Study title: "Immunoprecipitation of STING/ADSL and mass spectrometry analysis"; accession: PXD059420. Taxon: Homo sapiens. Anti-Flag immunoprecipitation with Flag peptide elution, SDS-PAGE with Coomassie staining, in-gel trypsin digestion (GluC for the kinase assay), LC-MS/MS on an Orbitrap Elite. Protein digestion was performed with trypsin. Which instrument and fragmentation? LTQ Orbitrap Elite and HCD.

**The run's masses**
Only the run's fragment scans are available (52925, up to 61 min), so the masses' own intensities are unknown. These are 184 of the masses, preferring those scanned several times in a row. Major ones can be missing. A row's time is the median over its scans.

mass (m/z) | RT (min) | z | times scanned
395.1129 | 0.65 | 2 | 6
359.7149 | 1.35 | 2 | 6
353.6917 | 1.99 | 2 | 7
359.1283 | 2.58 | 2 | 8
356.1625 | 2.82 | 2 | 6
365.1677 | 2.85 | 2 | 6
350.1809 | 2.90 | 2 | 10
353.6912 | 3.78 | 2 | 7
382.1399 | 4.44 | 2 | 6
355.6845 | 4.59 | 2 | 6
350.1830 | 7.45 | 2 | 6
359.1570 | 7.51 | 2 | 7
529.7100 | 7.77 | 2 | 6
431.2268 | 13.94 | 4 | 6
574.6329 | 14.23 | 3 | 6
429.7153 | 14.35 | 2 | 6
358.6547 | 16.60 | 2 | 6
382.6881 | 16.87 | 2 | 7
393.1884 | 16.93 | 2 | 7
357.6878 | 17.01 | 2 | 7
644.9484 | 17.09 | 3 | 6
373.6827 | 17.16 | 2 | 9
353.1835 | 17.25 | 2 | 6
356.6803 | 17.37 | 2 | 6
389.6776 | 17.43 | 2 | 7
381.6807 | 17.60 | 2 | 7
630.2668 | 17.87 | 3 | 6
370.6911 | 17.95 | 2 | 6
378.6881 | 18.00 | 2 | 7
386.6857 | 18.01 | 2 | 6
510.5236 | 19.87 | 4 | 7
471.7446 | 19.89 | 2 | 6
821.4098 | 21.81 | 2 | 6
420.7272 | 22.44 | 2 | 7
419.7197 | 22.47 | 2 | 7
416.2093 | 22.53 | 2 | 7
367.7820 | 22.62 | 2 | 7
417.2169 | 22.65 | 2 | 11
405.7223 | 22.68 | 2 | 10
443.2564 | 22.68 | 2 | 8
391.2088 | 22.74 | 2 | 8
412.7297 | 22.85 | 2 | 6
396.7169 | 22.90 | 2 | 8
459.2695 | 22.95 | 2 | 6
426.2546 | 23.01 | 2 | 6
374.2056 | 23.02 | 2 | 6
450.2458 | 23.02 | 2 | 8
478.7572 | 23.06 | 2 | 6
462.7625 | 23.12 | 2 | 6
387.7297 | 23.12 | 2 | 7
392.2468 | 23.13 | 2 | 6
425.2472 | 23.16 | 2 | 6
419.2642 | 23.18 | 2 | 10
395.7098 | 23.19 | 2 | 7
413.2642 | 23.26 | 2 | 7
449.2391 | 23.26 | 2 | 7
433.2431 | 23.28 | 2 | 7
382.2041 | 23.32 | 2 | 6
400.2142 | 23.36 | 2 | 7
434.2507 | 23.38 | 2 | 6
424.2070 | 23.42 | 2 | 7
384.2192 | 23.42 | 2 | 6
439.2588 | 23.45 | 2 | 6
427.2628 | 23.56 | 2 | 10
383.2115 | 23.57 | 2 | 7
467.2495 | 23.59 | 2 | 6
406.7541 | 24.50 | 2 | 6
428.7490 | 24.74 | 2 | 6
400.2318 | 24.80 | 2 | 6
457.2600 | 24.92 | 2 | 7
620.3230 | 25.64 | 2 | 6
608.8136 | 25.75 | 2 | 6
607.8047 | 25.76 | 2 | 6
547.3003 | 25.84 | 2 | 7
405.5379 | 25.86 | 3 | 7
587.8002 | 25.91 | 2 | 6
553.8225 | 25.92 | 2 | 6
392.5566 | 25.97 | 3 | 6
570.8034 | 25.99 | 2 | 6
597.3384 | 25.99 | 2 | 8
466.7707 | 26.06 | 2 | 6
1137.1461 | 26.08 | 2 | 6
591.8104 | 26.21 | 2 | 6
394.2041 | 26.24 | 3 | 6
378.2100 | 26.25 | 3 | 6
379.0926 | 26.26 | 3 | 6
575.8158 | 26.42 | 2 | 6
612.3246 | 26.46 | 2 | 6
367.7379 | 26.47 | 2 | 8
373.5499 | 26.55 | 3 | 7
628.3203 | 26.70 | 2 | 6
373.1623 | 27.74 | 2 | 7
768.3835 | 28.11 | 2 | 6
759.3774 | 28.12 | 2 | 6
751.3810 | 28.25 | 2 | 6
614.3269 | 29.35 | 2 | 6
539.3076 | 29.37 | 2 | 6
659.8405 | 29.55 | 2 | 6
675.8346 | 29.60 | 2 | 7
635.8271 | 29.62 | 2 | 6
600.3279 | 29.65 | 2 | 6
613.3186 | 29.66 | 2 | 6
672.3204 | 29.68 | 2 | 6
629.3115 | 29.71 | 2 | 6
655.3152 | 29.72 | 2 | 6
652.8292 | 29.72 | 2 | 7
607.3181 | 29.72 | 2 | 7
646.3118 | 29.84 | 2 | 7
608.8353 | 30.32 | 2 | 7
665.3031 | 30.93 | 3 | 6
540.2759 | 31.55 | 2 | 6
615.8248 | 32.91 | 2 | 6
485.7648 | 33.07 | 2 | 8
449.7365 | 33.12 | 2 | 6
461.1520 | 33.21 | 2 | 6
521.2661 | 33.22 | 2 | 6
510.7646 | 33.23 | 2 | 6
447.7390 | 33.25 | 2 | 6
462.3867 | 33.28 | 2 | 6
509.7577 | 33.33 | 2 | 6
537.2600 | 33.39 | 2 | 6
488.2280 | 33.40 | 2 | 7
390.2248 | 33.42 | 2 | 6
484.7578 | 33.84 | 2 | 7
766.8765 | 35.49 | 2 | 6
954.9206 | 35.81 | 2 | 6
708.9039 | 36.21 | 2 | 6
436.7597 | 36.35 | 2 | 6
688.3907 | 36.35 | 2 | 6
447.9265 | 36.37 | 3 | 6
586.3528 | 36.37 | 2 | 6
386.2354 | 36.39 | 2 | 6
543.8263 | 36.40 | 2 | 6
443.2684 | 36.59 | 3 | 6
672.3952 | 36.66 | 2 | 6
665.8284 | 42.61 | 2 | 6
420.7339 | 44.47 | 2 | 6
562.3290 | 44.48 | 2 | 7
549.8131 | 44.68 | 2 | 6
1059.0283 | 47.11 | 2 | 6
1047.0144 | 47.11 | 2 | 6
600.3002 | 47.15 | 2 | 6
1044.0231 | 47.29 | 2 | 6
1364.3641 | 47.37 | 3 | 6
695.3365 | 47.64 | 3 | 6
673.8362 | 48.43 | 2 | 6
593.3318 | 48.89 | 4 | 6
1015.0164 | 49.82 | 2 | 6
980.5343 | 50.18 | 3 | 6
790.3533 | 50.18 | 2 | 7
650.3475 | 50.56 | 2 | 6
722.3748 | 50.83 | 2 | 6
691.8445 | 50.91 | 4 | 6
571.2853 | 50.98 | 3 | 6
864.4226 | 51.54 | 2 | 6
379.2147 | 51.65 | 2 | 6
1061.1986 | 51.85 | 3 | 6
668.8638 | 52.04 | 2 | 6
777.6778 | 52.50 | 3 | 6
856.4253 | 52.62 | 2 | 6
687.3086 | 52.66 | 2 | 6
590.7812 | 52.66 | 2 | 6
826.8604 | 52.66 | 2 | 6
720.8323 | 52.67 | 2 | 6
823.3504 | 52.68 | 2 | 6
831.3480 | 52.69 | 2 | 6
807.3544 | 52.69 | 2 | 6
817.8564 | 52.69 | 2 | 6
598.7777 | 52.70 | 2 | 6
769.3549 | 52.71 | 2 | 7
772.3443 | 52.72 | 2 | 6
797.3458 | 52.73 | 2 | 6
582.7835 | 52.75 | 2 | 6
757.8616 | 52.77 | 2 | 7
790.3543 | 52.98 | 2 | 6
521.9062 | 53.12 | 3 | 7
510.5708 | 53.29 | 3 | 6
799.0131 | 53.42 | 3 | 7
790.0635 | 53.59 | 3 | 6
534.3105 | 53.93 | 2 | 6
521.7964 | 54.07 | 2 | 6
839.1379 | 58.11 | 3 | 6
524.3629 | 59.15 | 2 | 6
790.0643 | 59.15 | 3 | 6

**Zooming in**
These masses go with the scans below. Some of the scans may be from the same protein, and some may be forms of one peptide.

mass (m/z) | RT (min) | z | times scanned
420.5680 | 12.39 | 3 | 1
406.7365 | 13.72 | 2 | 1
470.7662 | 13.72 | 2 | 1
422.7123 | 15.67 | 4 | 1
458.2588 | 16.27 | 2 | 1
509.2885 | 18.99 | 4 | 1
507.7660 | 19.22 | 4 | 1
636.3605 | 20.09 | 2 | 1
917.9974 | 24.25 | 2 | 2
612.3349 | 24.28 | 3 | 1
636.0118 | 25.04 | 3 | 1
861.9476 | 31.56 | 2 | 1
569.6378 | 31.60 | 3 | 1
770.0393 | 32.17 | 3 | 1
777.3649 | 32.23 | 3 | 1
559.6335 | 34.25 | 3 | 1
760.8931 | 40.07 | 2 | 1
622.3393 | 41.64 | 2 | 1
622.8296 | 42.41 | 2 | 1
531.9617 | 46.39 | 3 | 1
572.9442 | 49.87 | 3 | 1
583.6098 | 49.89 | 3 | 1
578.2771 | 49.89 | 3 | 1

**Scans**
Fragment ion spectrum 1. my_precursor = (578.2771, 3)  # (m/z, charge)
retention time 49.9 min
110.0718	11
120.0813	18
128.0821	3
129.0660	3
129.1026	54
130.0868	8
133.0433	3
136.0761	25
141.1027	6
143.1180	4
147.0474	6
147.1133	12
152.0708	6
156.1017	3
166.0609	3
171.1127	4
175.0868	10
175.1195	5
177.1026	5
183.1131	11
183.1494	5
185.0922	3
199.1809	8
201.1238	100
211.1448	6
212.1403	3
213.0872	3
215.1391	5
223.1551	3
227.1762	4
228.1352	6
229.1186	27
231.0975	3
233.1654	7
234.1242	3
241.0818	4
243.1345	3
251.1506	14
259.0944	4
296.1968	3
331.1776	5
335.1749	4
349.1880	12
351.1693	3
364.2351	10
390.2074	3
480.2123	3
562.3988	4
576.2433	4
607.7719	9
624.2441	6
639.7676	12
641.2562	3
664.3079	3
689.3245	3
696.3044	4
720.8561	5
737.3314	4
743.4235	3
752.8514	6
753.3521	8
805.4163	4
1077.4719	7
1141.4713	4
What each peak is: y(1) (147.1133); y(3) (335.1749); y(5) (624.2441); y(6) (737.3314); y(9) (1141.4713); y(10)^2 (639.7676); y(11)^2 (696.3044); y(12)^2 (752.8514); b(2) (229.1186); y(1)-18 (129.1026); y(1)-17 (130.0868); y(9)-64 (1077.4719); y(10)-64^2 (607.7719); y(11)-64^2 (664.3079); y(12)-64^2 (720.8561); a(2) (201.1238); internal LLH (364.2351); imm H (110.0718); imm C(cam) (133.0433); y(12)^2 13C (753.3521)
Top hit: DLLLHM[Oxidation]QELC[Carbamidomethyl]EGMK
Probability correct: 0.98
Protein: Inhibitor of nuclear factor kappa-B kinase subunit epsilon (IKBKE, Q14164)

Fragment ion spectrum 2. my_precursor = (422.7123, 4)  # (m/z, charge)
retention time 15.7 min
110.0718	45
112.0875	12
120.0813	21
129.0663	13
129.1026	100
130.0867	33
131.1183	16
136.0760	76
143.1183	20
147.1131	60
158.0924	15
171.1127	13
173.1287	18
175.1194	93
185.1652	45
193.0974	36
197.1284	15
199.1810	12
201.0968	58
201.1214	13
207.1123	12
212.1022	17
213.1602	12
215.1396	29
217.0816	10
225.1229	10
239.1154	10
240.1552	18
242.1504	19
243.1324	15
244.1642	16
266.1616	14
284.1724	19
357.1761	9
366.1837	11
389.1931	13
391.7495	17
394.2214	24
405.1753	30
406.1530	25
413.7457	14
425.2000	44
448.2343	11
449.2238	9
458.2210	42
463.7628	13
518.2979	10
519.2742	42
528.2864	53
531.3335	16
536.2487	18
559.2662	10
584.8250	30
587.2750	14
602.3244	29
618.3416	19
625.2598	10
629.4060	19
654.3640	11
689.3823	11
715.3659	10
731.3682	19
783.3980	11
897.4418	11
What each peak is: y(1) (147.1131); y(2) (284.1724); y(5) (654.3640); y(6) (783.3980); y(7) (897.4418); y(7)^2 (449.2238); y(9)^2 (559.2662); b(4) (458.2210); y(1)-18 (129.1026); y(1)-17 (130.0867); y(2)-18 (266.1616); b(4)-64 (394.2214); imm H (110.0718); imm R-17 (112.0875); imm Y (136.0760)
Top hit: M[Oxidation]RPGLGYNEEQIHK
Probability correct: 0.95
Protein: Inhibitor of nuclear factor kappa-B kinase subunit epsilon (IKBKE, Q14164)

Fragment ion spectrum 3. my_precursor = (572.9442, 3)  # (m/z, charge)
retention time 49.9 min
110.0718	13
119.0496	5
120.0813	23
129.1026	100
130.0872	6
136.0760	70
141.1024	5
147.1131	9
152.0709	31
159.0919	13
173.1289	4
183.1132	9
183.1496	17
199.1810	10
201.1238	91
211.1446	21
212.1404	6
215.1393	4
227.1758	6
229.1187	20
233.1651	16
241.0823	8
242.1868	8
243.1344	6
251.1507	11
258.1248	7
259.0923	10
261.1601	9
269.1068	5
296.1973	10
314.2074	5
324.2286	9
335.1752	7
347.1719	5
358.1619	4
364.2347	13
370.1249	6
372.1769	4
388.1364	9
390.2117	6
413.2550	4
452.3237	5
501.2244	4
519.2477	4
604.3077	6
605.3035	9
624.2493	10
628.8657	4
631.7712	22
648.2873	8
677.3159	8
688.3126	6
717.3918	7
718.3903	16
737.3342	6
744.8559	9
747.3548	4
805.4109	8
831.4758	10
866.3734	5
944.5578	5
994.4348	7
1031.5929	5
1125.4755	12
Against scan 1, the neutral mass is about 16.00 Da lighter. Shared peaks include that scan's b(2), y(1), y(3), y(5) and y(6). Moved by the same mass, divided by the ion's charge: that scan's y(9) to 1125.4755, y(10)^2 to 631.7712, y(11)^2 to 688.3126, y(12)^2 to 744.8559.
What each peak is: y(1) (147.1131); y(3) (335.1752); y(5) (624.2493); y(6) (737.3342); y(7) (866.3734); y(8) (994.4348); y(9) (1125.4755); y(10)^2 (631.7712); y(11)^2 (688.3126); y(12)^2 (744.8559); b(2) (229.1187); y(1)-18 (129.1026); y(1)-17 (130.0872); a(2) (201.1238); a(3) (314.2074); internal LLH (364.2347); imm H (110.0718)
Top hit: DLLLHMQELC[Carbamidomethyl]EGMK
Probability correct: 0.99
Protein: Inhibitor of nuclear factor kappa-B kinase subunit epsilon (IKBKE, Q14164)

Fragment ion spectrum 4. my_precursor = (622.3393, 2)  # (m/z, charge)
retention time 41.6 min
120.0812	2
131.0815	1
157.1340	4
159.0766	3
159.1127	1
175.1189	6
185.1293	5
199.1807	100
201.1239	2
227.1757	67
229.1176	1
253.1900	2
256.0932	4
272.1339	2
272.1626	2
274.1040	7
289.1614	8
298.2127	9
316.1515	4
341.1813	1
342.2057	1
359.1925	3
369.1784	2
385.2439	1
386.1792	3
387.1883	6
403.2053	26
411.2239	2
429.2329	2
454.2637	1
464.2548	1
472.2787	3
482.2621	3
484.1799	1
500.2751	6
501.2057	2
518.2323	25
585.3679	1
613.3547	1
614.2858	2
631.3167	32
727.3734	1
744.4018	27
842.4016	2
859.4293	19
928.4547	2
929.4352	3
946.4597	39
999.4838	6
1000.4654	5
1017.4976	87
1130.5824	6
What each peak is: y(1) (175.1189); y(2) (289.1614); y(3) (403.2053); y(4) (518.2323); y(5) (631.3167); y(6) (744.4018); y(7) (859.4293); y(8) (946.4597); y(9) (1017.4976); y(10) (1130.5824); b(2) (227.1757); b(3) (298.2127); b(4) (385.2439); b(5) (500.2751); b(6) (613.3547); y(2)-17 (272.1339); y(3)-17 (386.1792); y(4)-17 (501.2057); y(5)-17 (614.2858); y(6)-17 (727.3734); y(7)-17 (842.4016); y(8)-18 (928.4547); y(8)-17 (929.4352); y(9)-18 (999.4838); y(9)-17 (1000.4654); b(5)-18 (482.2621); a(2) (199.1807); a(5) (472.2787); internal AS-28 (131.0815); internal LA-28 (157.1340); internal AS (159.0766); internal LA (185.1293); internal DL-28 (201.1239); internal DL (229.1176); internal ASD-18 (256.0932); internal LAS (272.1626); internal ASD (274.1040); internal SDL (316.1515); internal DLL (342.2057); internal LASD (387.1883); internal SDLL (429.2329)
Top hit: LLASDLLDNNR
Probability correct: 0.99
Protein: Inhibitor of nuclear factor kappa-B kinase subunit epsilon (IKBKE, Q14164)

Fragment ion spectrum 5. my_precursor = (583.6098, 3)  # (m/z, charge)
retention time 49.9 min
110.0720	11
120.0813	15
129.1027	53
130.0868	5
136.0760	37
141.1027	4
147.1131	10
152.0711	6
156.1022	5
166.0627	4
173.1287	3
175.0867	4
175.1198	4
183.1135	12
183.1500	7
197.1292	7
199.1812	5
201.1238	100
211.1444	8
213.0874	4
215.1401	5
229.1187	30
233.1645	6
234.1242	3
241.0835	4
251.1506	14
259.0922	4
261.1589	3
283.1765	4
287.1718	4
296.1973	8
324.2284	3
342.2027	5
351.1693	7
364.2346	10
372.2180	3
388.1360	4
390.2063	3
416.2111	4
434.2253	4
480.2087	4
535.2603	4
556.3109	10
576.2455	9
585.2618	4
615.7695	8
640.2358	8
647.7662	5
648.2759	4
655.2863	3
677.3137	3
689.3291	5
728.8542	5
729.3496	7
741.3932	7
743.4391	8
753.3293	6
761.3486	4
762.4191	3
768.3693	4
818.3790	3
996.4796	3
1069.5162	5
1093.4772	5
Compared with scan 1, the neutral mass is about 16.00 Da heavier. The peaks in common include that scan's b(2) and y(1). Shifted by that mass, divided by the ion's charge: that scan's y(3) to 351.1693, y(5) to 640.2358, y(6) to 753.3293, y(10)^2 to 647.7662.
What each peak is: y(1) (147.1131); y(3) (351.1693); y(4) (480.2087); y(5) (640.2358); y(6) (753.3293); y(10)^2 (647.7662); b(2) (229.1187); b(3) (342.2027); b(7)^2 (434.2253); b(8) (996.4796); y(1)-18 (129.1027); y(1)-17 (130.0868); y(3)-64 (287.1718); y(4)-64 (416.2111); y(5)-64 (576.2455); y(6)-64 (689.3291); y(10)-64^2 (615.7695); a(2) (201.1238); internal LLH (364.2346); imm H (110.0720)
Top hit: DLLLHM[Oxidation]QELC[Carbamidomethyl]EGM[Oxidation]K
Probability correct: 0.99
Protein: Inhibitor of nuclear factor kappa-B kinase subunit epsilon (IKBKE, Q14164)

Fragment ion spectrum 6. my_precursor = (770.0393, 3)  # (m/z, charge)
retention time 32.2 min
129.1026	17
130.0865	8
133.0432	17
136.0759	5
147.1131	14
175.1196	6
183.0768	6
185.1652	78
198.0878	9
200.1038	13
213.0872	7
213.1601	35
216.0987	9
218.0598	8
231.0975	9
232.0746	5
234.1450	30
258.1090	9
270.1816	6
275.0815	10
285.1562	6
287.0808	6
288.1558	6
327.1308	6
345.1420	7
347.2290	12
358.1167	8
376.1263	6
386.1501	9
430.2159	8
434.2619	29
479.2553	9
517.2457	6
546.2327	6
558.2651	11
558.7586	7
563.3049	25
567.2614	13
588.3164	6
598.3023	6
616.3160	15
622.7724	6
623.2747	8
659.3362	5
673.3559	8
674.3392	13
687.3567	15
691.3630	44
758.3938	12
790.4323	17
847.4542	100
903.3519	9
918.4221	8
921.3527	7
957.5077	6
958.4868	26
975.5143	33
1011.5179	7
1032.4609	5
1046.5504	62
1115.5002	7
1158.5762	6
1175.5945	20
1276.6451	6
What each peak is: y(1) (147.1131); y(2) (234.1450); y(3) (347.2290); y(4) (434.2619); y(5) (563.3049); y(6) (691.3630); y(7) (790.4323); y(8) (847.4542); y(9) (975.5143); y(10) (1046.5504); y(11) (1175.5945); y(12) (1276.6451); b(2) (213.1601); b(3) (270.1816); b(4) (430.2159); b(5) (517.2457); b(6) (616.3160); b(7) (687.3567); b(8) (758.3938); b(9) (918.4221); b(10) (1032.4609); y(1)-18 (129.1026); y(1)-17 (130.0865); y(6)-18 (673.3559); y(6)-17 (674.3392); y(9)-18 (957.5077); y(9)-17 (958.4868); y(9)-18^2 (479.2553); y(11)-17 (1158.5762); b(6)-18 (598.3023); b(11)-18 (1115.5002); a(2) (185.1652); a(6) (588.3164); internal NT-18 (198.0878); internal AQ (200.1038); internal TE-18 (213.0872); internal NT (216.0987); internal GC[Carbamidomethyl] (218.0598); internal TE (231.0975); internal AC[Carbamidomethyl] (232.0746); internal QE (258.1090); internal C[Carbamidomethyl]N (275.0815); internal QGV (285.1562); internal SLS (288.1558); internal NTE-18 (327.1308); internal NTE (345.1420); internal C[Carbamidomethyl]NT-18 (358.1167); internal C[Carbamidomethyl]NT (376.1263); imm C(cam) (133.0432)
Top hit: LVGC[Carbamidomethyl]SVAAC[Carbamidomethyl]NTEAQGVQESLSK
Probability correct: 0.99
Protein: Inhibitor of nuclear factor kappa-B kinase subunit epsilon (IKBKE, Q14164)

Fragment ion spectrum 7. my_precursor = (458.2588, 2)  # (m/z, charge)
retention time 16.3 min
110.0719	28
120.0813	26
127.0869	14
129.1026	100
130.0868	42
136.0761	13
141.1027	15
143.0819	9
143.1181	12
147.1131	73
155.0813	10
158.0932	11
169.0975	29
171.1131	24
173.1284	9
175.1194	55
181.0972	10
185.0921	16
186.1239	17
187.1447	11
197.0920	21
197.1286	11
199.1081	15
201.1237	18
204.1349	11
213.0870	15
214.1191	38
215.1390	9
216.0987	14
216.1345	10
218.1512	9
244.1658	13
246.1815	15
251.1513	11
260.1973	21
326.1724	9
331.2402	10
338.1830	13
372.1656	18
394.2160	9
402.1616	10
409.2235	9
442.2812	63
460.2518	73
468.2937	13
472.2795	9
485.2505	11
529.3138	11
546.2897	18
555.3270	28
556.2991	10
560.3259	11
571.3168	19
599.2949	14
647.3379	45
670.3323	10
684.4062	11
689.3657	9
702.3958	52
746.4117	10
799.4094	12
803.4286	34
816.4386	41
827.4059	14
What each peak is: y(1) (147.1131); y(2) (218.1512); y(4) (468.2937); y(5) (555.3270); y(6) (702.3958); y(7) (816.4386); b(2) (214.1191); y(1)-18 (129.1026); y(1)-17 (130.0868); y(2)-17 (201.1237); y(7)-17 (799.4094); b(2)-17 (197.0920); a(2) (186.1239); internal SHL (338.1830); internal FSH (372.1656); internal SHLA (409.2235); internal FSHL (485.2505); imm H (110.0719); imm F (120.0813)
Top hit: VNFSHLAK
Probability correct: 0.99
Protein: Inhibitor of nuclear factor kappa-B kinase subunit epsilon (IKBKE, Q14164)

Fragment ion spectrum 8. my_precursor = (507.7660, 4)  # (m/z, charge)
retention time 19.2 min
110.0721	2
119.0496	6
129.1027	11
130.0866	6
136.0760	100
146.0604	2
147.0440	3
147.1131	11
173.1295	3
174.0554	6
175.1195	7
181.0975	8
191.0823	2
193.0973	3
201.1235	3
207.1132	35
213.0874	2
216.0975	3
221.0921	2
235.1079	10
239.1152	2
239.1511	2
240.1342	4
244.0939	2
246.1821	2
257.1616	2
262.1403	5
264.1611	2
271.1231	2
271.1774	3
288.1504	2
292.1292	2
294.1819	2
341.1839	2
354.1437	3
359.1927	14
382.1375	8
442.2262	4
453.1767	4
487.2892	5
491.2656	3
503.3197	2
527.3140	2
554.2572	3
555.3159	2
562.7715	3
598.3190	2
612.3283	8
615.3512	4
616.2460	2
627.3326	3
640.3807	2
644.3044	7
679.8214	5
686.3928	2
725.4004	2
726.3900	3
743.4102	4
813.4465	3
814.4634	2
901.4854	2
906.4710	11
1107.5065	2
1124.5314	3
What each peak is: y(1) (147.1131); y(2) (262.1403); y(4) (503.3197); y(5) (640.3807); y(10)^2 (627.3326); b(2) (288.1504); b(4) (442.2262); b(5) (555.3159); b(6) (612.3283); y(1)-18 (129.1027); y(1)-17 (130.0866); b(2)-17 (271.1231); a(5) (527.3140); imm H (110.0721); imm Y (136.0760)
Top hit: MRPGLGYNEEQIHKLDK
Probability correct: 0.99
Protein: Inhibitor of nuclear factor kappa-B kinase subunit epsilon (IKBKE, Q14164)

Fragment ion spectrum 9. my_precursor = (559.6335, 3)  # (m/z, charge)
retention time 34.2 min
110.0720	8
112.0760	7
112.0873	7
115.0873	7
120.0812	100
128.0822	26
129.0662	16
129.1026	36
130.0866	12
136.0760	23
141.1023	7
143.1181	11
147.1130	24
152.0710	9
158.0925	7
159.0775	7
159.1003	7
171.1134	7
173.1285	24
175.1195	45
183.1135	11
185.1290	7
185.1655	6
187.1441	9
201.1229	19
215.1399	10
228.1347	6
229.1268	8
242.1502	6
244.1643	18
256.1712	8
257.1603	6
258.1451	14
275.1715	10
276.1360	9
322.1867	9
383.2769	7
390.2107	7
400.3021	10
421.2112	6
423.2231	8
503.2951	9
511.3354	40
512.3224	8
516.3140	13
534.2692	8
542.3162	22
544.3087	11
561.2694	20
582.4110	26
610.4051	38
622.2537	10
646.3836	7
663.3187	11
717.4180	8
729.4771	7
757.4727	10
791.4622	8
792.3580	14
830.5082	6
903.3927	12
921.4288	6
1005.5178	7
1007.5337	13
What each peak is: y(1) (147.1130); y(2) (275.1715); y(4) (534.2692); y(5) (663.3187); y(6) (792.3580); b(3) (383.2769); b(4) (511.3354); b(4)^2 (256.1712); b(5) (610.4051); b(6) (757.4727); y(1)-18 (129.1026); y(1)-17 (130.0866); y(2)-18 (257.1603); y(2)-17 (258.1451); y(7)-17 (903.3927); a(5) (582.4110); a(6) (729.4771); imm R-17 (112.0873); imm F (120.0812)
Top hit: RLLQVFQEEC[Carbamidomethyl]VQK
Probability correct: 0.99
Protein: Inhibitor of nuclear factor kappa-B kinase subunit epsilon (IKBKE, Q14164)

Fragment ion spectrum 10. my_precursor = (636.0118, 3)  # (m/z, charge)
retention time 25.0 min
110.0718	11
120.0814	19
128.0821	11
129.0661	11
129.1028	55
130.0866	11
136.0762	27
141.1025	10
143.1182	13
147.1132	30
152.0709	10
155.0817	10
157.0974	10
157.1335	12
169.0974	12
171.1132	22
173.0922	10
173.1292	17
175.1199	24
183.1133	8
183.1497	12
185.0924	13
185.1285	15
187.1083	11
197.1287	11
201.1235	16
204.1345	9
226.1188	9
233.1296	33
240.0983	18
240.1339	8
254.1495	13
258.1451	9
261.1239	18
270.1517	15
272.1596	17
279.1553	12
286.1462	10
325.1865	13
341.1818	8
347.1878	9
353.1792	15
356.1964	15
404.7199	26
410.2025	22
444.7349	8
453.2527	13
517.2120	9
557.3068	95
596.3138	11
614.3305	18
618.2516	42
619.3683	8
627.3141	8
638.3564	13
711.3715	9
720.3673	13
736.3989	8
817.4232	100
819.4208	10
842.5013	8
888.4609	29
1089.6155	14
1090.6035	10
What each peak is: y(1) (175.1199); y(5) (557.3068); y(5)^2 (279.1553); y(6) (720.3673); y(7) (817.4232); y(8) (888.4609); y(8)^2 (444.7349); b(7) (614.3305); b(8) (711.3715); b(8)^2 (356.1964); b(9)^2 (404.7199); b(10)^2 (453.2527); b(12) (1089.6155); y(5)-18^2 (270.1517); b(2)-17 (183.1133); b(3)-17 (240.1339); b(7)-18 (596.3138); b(8)-18^2 (347.1878); internal GA (129.0661); internal AP-28 (141.1025); internal SP-28 (157.0974); internal IA-28 (157.1335); internal AP (169.0974); internal SP (185.0924); internal IA (185.1285); internal PY-28 (233.1296); internal PY (261.1239); imm Y (136.0762)
Top hit: AKGAQASPPPIAPYPSPTR
Probability correct: 0.99
Protein: Inhibitor of nuclear factor kappa-B kinase subunit epsilon (IKBKE, Q14164)

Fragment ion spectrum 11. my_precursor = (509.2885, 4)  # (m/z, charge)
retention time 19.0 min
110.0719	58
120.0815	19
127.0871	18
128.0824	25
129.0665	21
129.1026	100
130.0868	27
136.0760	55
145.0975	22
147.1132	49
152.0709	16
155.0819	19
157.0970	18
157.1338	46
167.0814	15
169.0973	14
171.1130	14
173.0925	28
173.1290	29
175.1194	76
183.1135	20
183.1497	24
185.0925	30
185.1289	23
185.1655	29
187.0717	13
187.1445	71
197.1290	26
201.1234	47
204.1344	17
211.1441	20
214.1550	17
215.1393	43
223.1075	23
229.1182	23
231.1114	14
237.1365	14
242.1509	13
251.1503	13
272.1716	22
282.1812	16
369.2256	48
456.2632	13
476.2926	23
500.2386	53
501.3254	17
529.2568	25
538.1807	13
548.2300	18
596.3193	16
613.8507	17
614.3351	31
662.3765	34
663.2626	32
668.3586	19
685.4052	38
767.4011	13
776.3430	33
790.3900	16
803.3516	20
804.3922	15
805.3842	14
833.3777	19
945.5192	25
Compared with scan 10, this peptide measures about 128.11 Da heavier. Recurring here: scan 10's b(7). Moved by the same mass: scan 10's y(5) to 685.4052 (y(6) here), y(7) to 945.5192 (y(8) here).
What each peak is: y(1) (147.1132); y(6) (685.4052); y(8) (945.5192); y(11)^2 (613.8507); y(12)^2 (662.3765); b(5) (456.2632); b(7) (614.3351); b(16)^2 (767.4011); y(1)-18 (129.1026); y(1)-17 (130.0868); y(4)-18^2 (242.1509); b(2)-17 (183.1135); b(7)-18 (596.3193); internal PIA (282.1812); imm Y (136.0760)
Top hit: AKGAQASPPPIAPYPSPTRK
Probability correct: 0.90
Protein: Inhibitor of nuclear factor kappa-B kinase subunit epsilon (IKBKE, Q14164)

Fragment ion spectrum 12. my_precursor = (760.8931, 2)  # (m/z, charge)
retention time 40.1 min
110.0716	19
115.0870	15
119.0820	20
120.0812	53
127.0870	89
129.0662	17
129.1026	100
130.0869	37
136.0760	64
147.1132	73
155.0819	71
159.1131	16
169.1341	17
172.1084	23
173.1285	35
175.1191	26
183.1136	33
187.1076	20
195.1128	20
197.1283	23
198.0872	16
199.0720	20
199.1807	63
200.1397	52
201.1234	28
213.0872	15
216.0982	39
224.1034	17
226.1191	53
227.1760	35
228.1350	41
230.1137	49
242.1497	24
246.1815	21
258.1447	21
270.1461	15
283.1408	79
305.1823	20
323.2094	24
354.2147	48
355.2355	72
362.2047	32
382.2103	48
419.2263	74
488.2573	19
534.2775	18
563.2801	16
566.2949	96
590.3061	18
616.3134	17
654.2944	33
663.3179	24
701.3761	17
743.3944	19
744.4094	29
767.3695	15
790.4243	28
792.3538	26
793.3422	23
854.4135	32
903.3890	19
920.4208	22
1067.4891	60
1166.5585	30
Compared with scan 9, the neutral mass is about 156.11 Da lighter. Recurring here: scan 9's y(1), y(4), y(5) and y(6). Shifted by that mass: that scan's b(3) to 227.1760 (b(2) here), b(4) to 355.2355 (b(3) here).
What each peak is: y(1) (147.1132); y(4) (534.2775); y(5) (663.3179); y(6) (792.3538); y(7) (920.4208); y(8) (1067.4891); y(9) (1166.5585); b(2) (227.1760); b(3) (355.2355); y(1)-18 (129.1026); y(1)-17 (130.0869); y(2)-17 (258.1447); y(7)-17 (903.3890); a(2) (199.1807); imm F (120.0812)
Top hit: LLQVFQEEC[Carbamidomethyl]VQK
Probability correct: 0.99
Protein: Inhibitor of nuclear factor kappa-B kinase subunit epsilon (IKBKE, Q14164)

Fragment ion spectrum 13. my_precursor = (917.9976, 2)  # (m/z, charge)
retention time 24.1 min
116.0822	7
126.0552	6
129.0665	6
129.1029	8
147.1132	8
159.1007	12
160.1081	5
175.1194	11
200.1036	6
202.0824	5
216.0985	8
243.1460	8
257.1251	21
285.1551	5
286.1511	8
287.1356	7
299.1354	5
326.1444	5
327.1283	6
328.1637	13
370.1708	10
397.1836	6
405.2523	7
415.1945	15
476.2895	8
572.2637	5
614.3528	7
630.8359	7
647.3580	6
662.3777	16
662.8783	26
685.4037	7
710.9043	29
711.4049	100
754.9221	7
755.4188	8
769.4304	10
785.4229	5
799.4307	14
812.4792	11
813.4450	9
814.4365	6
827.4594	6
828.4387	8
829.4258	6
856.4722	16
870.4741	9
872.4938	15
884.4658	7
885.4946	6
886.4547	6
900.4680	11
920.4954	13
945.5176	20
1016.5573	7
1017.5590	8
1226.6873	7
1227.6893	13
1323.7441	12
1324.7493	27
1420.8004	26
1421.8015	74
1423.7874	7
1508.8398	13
Against scan 11, the neutral mass is about 199.14 Da lighter. Recurring here: scan 11's y(1), y(6), y(8) and y(12)^2. Shifted by that mass: scan 11's b(5) to 257.1251 (b(3) here), b(7) to 415.1945 (b(5) here).
What each peak is: y(1) (147.1132); y(6) (685.4037); y(8) (945.5176); y(9) (1016.5573); y(11) (1226.6873); y(12) (1323.7441); y(12)^2 (662.3777); y(13) (1420.8004); y(13)^2 (710.9043); b(2) (129.0665); b(3) (257.1251); b(4) (328.1637); b(5) (415.1945); y(1)-18 (129.1029); b(5)-18 (397.1836); internal QAS (287.1356); internal PPPI (405.2523); internal PPPIA (476.2895); y(9) 13C (1017.5590)
Top hit: GAQASPPPIAPYPSPTRK
Probability correct: 0.99
Protein: Inhibitor of nuclear factor kappa-B kinase subunit epsilon (IKBKE, Q14164)

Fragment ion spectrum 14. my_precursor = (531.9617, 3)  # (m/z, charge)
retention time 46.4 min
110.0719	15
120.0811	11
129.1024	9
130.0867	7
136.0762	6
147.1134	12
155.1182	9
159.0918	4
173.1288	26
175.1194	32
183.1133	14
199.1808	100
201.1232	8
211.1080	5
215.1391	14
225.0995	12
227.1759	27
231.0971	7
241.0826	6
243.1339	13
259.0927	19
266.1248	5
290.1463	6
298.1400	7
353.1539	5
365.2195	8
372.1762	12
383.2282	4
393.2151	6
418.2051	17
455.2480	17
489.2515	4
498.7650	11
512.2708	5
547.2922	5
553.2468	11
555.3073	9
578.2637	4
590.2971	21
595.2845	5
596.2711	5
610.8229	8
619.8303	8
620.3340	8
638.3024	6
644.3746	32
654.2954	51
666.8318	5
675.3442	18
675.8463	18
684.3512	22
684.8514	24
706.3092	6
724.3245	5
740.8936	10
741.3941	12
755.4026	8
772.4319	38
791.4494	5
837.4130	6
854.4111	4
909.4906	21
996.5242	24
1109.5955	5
What each peak is: y(1) (175.1194); y(2) (290.1463); y(3) (418.2051); y(5) (644.3746); y(6) (772.4319); y(7) (909.4906); y(7)^2 (455.2480); y(8) (996.5242); y(8)^2 (498.7650); y(9)^2 (555.3073); y(10)^2 (619.8303); y(11)^2 (684.3512); y(12)^2 (740.8936); b(2) (227.1759); y(6)-17 (755.4026); y(10)-18^2 (610.8229); y(11)-18^2 (675.3442); a(2) (199.1808); internal LS-28 (173.1288); internal LS-18 (183.1133); internal LS (201.1232); internal LE-28 (215.1391); internal SH (225.0995); internal EE-28 (231.0971); internal EE-18 (241.0826); internal LE (243.1339); internal EE (259.0927); internal HQ (266.1248); internal LEE (372.1762); imm H (110.0719); y(10)^2 13C (620.3340); y(11)-18^2 13C (675.8463); y(11)^2 13C (684.8514); y(12)^2 13C (741.3941)
Top hit: LLEELSHQLLQDR
Probability correct: 0.99
Protein: Inhibitor of nuclear factor kappa-B kinase subunit epsilon (IKBKE, Q14164)

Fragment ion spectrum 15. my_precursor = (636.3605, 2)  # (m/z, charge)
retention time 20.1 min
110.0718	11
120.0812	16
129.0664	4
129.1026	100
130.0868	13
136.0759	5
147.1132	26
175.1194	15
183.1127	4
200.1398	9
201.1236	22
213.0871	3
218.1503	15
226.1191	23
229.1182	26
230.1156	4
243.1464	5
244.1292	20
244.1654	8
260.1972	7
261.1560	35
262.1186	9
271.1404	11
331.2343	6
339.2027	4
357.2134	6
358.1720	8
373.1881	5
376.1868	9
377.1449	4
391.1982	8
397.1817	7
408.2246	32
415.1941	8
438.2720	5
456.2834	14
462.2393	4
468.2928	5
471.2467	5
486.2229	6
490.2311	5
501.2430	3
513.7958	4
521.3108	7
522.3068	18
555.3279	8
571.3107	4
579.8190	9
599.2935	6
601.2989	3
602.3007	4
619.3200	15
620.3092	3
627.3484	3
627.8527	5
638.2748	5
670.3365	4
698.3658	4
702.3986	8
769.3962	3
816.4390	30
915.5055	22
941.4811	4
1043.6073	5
Against scan 7, this peptide measures about 356.20 Da heavier. The peaks in common include scan 7's y(1), y(2), y(4), y(5), y(6) and y(7).
What each peak is: y(1) (147.1132); y(2) (218.1503); y(3) (331.2343); y(4) (468.2928); y(5) (555.3279); y(6) (702.3986); y(7) (816.4390); y(8) (915.5055); y(9) (1043.6073); y(9)^2 (522.3068); y(10)^2 (579.8190); b(2) (229.1182); b(3) (357.2134); b(4) (456.2834); b(8) (941.4811); b(8)^2 (471.2467); y(1)-18 (129.1026); y(1)-17 (130.0868); y(2)-18 (200.1398); y(9)-17^2 (513.7958); y(10)-17^2 (571.3107); b(3)-18 (339.2027); b(4)-18 (438.2720); b(8)-18^2 (462.2393); a(2) (201.1236); prec-18^2 (627.3484); prec-17^2 (627.8527); internal DK (244.1292); internal NF (262.1186); imm H (110.0718); imm F (120.0812)
Top hit: LDKVNFSHLAK
Probability correct: 0.99
Protein: Inhibitor of nuclear factor kappa-B kinase subunit epsilon (IKBKE, Q14164)

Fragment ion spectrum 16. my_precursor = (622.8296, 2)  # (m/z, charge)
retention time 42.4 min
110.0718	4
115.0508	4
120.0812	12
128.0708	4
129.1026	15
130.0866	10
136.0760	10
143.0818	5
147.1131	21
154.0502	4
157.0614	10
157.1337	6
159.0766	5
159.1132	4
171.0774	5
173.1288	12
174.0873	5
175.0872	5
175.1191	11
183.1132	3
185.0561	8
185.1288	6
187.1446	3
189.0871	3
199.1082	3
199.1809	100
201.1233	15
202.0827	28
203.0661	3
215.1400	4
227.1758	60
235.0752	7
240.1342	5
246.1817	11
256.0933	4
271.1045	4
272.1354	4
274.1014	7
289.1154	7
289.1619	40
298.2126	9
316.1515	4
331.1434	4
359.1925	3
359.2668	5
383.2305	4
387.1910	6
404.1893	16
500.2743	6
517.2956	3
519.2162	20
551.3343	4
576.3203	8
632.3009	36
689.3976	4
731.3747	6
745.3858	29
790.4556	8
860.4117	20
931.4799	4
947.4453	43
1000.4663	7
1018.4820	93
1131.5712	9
Against scan 4, this peptide measures about 0.98 Da heavier. Shared peaks include scan 4's b(2), b(3), b(5), y(1) and y(2). Shifted by that mass: that scan's y(3) to 404.1893, y(4) to 519.2162, y(5) to 632.3009, y(6) to 745.3858, y(7) to 860.4117.
What each peak is: y(1) (175.1191); y(2) (289.1619); y(3) (404.1893); y(4) (519.2162); y(5) (632.3009); y(6) (745.3858); y(7) (860.4117); y(8) (947.4453); y(9) (1018.4820); y(10) (1131.5712); b(2) (227.1758); b(3) (298.2126); b(5) (500.2743); y(2)-17 (272.1354); y(9)-18 (1000.4663); a(2) (199.1809); internal LA-28 (157.1337); internal AS (159.0766); internal SD-18 (185.0561); internal LA (185.1288); internal SD (203.0661); internal ASD-18 (256.0933); internal ASD (274.1014); internal SDL (316.1515); internal LASD (387.1910)
Top hit: LLASDLLDN[Deamidated]NR
Probability correct: 0.99
Protein: Inhibitor of nuclear factor kappa-B kinase subunit epsilon (IKBKE, Q14164)

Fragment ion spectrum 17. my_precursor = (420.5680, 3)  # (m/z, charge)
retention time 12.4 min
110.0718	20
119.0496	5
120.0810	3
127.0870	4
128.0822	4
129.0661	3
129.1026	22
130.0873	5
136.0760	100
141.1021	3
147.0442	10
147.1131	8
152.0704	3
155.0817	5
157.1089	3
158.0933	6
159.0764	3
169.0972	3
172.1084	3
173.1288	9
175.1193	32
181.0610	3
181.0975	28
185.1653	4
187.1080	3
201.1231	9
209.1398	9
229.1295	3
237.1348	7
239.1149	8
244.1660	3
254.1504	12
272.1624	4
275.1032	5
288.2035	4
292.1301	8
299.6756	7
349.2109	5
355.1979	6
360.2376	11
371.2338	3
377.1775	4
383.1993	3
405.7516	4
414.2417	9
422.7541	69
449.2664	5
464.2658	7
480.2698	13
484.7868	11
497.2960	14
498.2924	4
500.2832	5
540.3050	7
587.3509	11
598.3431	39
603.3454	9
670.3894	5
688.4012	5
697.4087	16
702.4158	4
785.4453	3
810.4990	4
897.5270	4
What each peak is: y(1) (175.1193); y(3) (360.2376); y(4) (497.2960); y(5) (598.3431); y(5)^2 (299.6756); y(6) (697.4087); y(6)^2 (349.2109); y(7) (810.4990); y(7)^2 (405.7516); y(8) (897.5270); y(8)^2 (449.2664); y(9)^2 (484.7868); b(2) (292.1301); y(1)-18 (157.1089); y(1)-17 (158.0933); y(3)-17^2 (172.1084); y(4)-17 (480.2698); y(10)-17^2 (540.3050); b(2)-17 (275.1032); internal AS (159.0764); internal SL-28 (173.1288); internal SL (201.1231); internal TH (239.1149); internal ASL-18 (254.1504); internal ASL (272.1624); imm H (110.0718); imm Y (136.0760)
Top hit: YQASLVTHGKR
Probability correct: 0.99
Protein: Inhibitor of nuclear factor kappa-B kinase subunit epsilon (IKBKE, Q14164)

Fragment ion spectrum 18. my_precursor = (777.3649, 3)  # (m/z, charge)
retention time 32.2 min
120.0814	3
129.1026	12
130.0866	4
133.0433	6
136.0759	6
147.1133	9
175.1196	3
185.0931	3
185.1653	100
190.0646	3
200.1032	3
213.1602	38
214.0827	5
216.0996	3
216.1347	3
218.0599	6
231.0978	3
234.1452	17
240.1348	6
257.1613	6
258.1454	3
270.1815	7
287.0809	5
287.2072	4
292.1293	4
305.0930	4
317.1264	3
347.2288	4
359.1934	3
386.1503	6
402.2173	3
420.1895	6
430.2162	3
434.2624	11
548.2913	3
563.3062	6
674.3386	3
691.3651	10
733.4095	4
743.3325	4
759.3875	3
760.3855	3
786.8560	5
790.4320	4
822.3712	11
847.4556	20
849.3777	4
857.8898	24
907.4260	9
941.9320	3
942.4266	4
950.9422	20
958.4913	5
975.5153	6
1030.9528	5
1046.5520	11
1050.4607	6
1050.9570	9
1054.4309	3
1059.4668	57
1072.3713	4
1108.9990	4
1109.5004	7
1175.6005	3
What each peak is: nothing assigned
Top hit: unassigned

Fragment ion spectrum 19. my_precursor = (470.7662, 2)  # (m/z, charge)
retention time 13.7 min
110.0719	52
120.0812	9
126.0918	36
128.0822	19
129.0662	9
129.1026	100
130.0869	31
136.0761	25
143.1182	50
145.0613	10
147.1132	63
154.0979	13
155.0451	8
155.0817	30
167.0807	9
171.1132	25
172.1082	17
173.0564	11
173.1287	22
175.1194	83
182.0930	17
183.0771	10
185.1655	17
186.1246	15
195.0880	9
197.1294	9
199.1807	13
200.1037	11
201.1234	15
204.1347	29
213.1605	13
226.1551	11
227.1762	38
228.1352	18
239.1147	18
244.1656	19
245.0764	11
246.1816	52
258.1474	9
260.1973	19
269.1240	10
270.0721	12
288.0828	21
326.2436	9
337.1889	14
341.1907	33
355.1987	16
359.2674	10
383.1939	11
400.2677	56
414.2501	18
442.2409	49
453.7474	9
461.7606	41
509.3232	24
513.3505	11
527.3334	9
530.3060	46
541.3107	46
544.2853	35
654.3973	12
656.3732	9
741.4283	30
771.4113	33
What each peak is: y(1) (147.1132); y(2) (204.1347); y(3) (341.1907); y(4) (442.2409); y(5) (541.3107); y(6) (654.3973); y(7) (741.4283); b(2) (200.1037); y(1)-18 (129.1026); y(1)-17 (130.0869); y(2)-18 (186.1246); b(2)-18 (182.0930); b(2)-17 (183.0771); b(3)-18 (269.1240); b(4)-17 (383.1939); a(2) (172.1082); prec-18^2 (461.7606); imm H (110.0719)
Top hit: QASLVTHGK
Probability correct: 0.99
Protein: Inhibitor of nuclear factor kappa-B kinase subunit epsilon (IKBKE, Q14164)

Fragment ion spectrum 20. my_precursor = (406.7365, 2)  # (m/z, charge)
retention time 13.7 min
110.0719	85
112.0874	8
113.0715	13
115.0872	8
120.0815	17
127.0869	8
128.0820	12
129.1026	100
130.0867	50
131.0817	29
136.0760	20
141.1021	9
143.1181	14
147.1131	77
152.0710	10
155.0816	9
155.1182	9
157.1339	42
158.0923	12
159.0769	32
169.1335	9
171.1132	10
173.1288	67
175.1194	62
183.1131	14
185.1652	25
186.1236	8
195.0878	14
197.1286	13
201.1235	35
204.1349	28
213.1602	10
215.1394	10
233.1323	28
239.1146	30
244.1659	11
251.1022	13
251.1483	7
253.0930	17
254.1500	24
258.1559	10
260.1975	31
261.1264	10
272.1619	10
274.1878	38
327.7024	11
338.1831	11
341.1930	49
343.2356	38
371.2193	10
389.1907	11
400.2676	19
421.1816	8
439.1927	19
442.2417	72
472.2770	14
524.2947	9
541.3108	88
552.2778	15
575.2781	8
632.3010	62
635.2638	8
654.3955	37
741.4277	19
Against scan 19, this peptide measures about 128.06 Da lighter. Recurring here: scan 19's y(1), y(2), y(3), y(4), y(5), y(6) and y(7).
What each peak is: y(1) (147.1131); y(2) (204.1349); y(3) (341.1930); y(4) (442.2417); y(5) (541.3108); y(6) (654.3955); y(6)^2 (327.7024); y(7) (741.4277); y(7)^2 (371.2193); b(2) (159.0769); b(3) (272.1619); b(5) (472.2770); y(1)-18 (129.1026); y(1)-17 (130.0867); y(2)-18 (186.1236); b(3)-18 (254.1500); a(2) (131.0817); a(3) (244.1659); internal SL-28 (173.1288); internal SL-18 (183.1131); internal LV-28 (185.1652); internal HG (195.0878); internal SL (201.1235); internal LV (213.1602); internal TH (239.1146); internal VTH (338.1831); imm H (110.0719)
Top hit: ASLVTHGK
Probability correct: 0.99
Protein: Inhibitor of nuclear factor kappa-B kinase subunit epsilon (IKBKE, Q14164)

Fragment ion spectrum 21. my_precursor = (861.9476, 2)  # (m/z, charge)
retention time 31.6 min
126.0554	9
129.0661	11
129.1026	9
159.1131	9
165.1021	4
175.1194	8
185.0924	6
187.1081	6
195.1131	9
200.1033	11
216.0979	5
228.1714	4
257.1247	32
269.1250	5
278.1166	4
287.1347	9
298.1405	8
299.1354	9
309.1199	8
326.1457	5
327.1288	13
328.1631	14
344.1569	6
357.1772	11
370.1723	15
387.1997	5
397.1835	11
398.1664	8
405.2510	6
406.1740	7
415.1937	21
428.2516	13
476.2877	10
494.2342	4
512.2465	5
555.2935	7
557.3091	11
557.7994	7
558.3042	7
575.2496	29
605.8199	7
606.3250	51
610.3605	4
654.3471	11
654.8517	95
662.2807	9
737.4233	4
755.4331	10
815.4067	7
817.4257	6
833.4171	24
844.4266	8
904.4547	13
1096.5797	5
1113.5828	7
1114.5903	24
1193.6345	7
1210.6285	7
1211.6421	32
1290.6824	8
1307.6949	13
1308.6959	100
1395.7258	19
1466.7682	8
Relative to scan 13, the neutral mass is about 112.10 Da lighter. Shared peaks include that scan's b(2), b(3), b(4) and b(5). Shifted by that mass, divided by the ion's charge: scan 13's y(8) to 833.4171 (y(7) here), y(9) to 904.4547 (y(8) here), y(11) to 1114.5903 (y(10) here), y(12) to 1211.6421 (y(11) here), y(12)^2 to 606.3250 (y(11)^2 here).
What each peak is: y(1) (175.1194); y(5) (557.3091); y(7) (833.4171); y(8) (904.4547); y(10) (1114.5903); y(10)^2 (557.7994); y(11) (1211.6421); y(11)^2 (606.3250); y(12) (1308.6959); y(12)^2 (654.8517); y(13) (1395.7258); y(14) (1466.7682); b(2) (129.0661); b(3) (257.1247); b(4) (328.1631); b(5) (415.1937); b(6) (512.2465); y(7)-18 (815.4067); y(10)-18 (1096.5797); y(11)-18 (1193.6345); y(12)-18 (1290.6824); b(5)-18 (397.1835); b(5)-17 (398.1664); b(6)-18 (494.2342); a(5) (387.1997); internal SP (185.0924); internal PP (195.1131); internal AQ (200.1033); internal QAS-18 (269.1250); internal QAS (287.1347); internal PPPI (405.2510); internal PPPIA (476.2877); y(10)^2 13C (558.3042)
Top hit: GAQASPPPIAP[Oxidation]YPSPTR
Probability correct: 0.55
Not ruled out: GAQASPPPIAPYPSP[Oxidation]TR, 0.10; GAQASPPPIAPYP[Oxidation]SPTR, 0.10
Protein: Inhibitor of nuclear factor kappa-B kinase subunit epsilon (IKBKE, Q14164), if the peptide is right

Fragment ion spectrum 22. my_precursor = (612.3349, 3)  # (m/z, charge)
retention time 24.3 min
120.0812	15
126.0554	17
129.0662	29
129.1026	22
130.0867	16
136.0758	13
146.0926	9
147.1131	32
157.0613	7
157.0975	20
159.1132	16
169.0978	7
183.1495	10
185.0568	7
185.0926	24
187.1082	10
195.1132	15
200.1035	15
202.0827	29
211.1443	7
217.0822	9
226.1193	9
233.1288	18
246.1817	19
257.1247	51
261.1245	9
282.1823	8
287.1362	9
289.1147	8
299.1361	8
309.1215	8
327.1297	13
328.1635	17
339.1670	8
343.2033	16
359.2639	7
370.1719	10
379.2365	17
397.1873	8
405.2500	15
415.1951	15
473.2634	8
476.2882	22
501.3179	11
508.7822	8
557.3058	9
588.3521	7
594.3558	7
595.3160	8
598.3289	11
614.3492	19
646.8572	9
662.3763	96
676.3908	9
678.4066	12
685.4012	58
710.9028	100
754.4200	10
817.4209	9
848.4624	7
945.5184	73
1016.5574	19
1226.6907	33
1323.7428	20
Same neutral mass as scan 13, at another charge and at about the same time. Shared peaks include scan 13's y(1), y(6), y(8), y(9), y(11), y(12), y(12)^2 and y(13)^2.
What each peak is: y(1) (147.1131); y(4) (501.3179); y(5) (588.3521); y(6) (685.4012); y(6)^2 (343.2033); y(7) (848.4624); y(8) (945.5184); y(8)^2 (473.2634); y(9) (1016.5574); y(9)^2 (508.7822); y(11) (1226.6907); y(12) (1323.7428); y(12)^2 (662.3763); y(13)^2 (710.9028); y(14)^2 (754.4200); b(2) (129.0662); b(3) (257.1247); b(4) (328.1635); b(5) (415.1951); y(1)-18 (129.1026); y(1)-17 (130.0867); b(5)-18 (397.1873); internal SP-28 (157.0975); internal AP (169.0978); internal PI-28 (183.1495); internal SP (185.0926); internal PP (195.1132); internal AQ (200.1035); internal PI (211.1443); internal PY-28 (233.1288); internal PY (261.1245); internal PIA (282.1823); internal QAS (287.1362); internal PPIA (379.2365); internal PPPI (405.2500); internal PPPIA (476.2882); imm Y (136.0758)
Top hit: GAQASPPPIAPYPSPTRK
Probability correct: 0.99
Protein: Inhibitor of nuclear factor kappa-B kinase subunit epsilon (IKBKE, Q14164)

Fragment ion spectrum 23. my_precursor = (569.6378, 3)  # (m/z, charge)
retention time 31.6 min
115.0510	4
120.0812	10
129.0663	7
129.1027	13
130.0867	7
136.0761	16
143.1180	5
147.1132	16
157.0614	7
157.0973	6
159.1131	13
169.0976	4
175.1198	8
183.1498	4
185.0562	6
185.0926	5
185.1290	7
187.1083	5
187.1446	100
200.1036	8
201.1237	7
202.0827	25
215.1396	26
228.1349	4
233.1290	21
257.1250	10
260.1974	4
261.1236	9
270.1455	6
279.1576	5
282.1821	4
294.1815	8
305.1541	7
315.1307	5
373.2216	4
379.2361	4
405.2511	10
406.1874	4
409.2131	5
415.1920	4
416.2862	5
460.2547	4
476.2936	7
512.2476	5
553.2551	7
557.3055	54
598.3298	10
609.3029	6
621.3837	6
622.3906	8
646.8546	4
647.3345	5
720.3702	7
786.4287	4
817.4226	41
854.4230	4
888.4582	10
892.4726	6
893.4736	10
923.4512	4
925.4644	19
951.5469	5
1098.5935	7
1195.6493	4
Against scan 13, the neutral mass is about 128.09 Da lighter. Shared peaks include that scan's b(2), b(3) and b(5). Shifted by that mass: scan 13's y(6) to 557.3055 (y(5) here), y(8) to 817.4226 (y(7) here), y(9) to 888.4582 (y(8) here), y(11) to 1098.5935 (y(10) here), y(12) to 1195.6493 (y(11) here).
What each peak is: y(1) (175.1198); y(3) (373.2216); y(4) (460.2547); y(5) (557.3055); y(5)^2 (279.1576); y(6) (720.3702); y(7) (817.4226); y(7)^2 (409.2131); y(8) (888.4582); y(10) (1098.5935); y(11) (1195.6493); y(11)^2 (598.3298); y(12)^2 (646.8546); b(2) (129.0663); b(3) (257.1250); b(5) (415.1920); b(6) (512.2476); b(7) (609.3029); internal PIA (282.1821); internal PPIA (379.2361); internal PPPI (405.2511); imm Y (136.0761)
Top hit: GAQASPPPIAPYPSPTR
Probability correct: 0.99
Protein: Inhibitor of nuclear factor kappa-B kinase subunit epsilon (IKBKE, Q14164)

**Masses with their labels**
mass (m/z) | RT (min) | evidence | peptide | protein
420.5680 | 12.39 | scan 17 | YQASLVTHGKR | IKBKE
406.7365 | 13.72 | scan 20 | ASLVTHGK | IKBKE
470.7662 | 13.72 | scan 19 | QASLVTHGK | IKBKE
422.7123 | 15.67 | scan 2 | M[Oxidation]RPGLGYNEEQIHK | IKBKE
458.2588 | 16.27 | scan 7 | VNFSHLAK | IKBKE
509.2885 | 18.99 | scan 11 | AKGAQASPPPIAPYPSPTRK | IKBKE
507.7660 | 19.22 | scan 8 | MRPGLGYNEEQIHKLDK | IKBKE
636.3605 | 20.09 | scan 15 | LDKVNFSHLAK | IKBKE
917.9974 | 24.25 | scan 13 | GAQASPPPIAPYPSPTRK | IKBKE
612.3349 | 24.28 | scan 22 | GAQASPPPIAPYPSPTRK | IKBKE
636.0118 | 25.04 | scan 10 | AKGAQASPPPIAPYPSPTR | IKBKE
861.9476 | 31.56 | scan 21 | GAQASPPPIAP[Oxidation]YPSPTR (uncertain) | IKBKE, if the peptide is right
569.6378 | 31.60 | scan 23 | GAQASPPPIAPYPSPTR | IKBKE
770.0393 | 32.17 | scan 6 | LVGC[Carbamidomethyl]SVAAC[Carbamidomethyl]NTEAQGVQESLSK | IKBKE
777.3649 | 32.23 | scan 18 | unassigned | -
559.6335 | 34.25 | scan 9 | RLLQVFQEEC[Carbamidomethyl]VQK | IKBKE
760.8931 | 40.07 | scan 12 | LLQVFQEEC[Carbamidomethyl]VQK | IKBKE
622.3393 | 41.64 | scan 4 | LLASDLLDNNR | IKBKE
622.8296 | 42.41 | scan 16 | LLASDLLDN[Deamidated]NR | IKBKE
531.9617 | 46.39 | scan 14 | LLEELSHQLLQDR | IKBKE
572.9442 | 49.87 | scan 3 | DLLLHMQELC[Carbamidomethyl]EGMK | IKBKE
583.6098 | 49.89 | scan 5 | DLLLHM[Oxidation]QELC[Carbamidomethyl]EGM[Oxidation]K | IKBKE
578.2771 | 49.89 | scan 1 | DLLLHM[Oxidation]QELC[Carbamidomethyl]EGMK | IKBKE

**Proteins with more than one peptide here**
- Scans 1, 2, 3, 4, 5, 6, 7, 8, 9, 10, 11, 12, 13, 14, 15, 16, 17, 19, 20, 22 and 23: 17 peptides of Inhibitor of nuclear factor kappa-B kinase subunit epsilon (IKBKE, Q14164). These scans cover residues 562-610 and 623-702 of its 716 residues. Scan 21 may belong here too.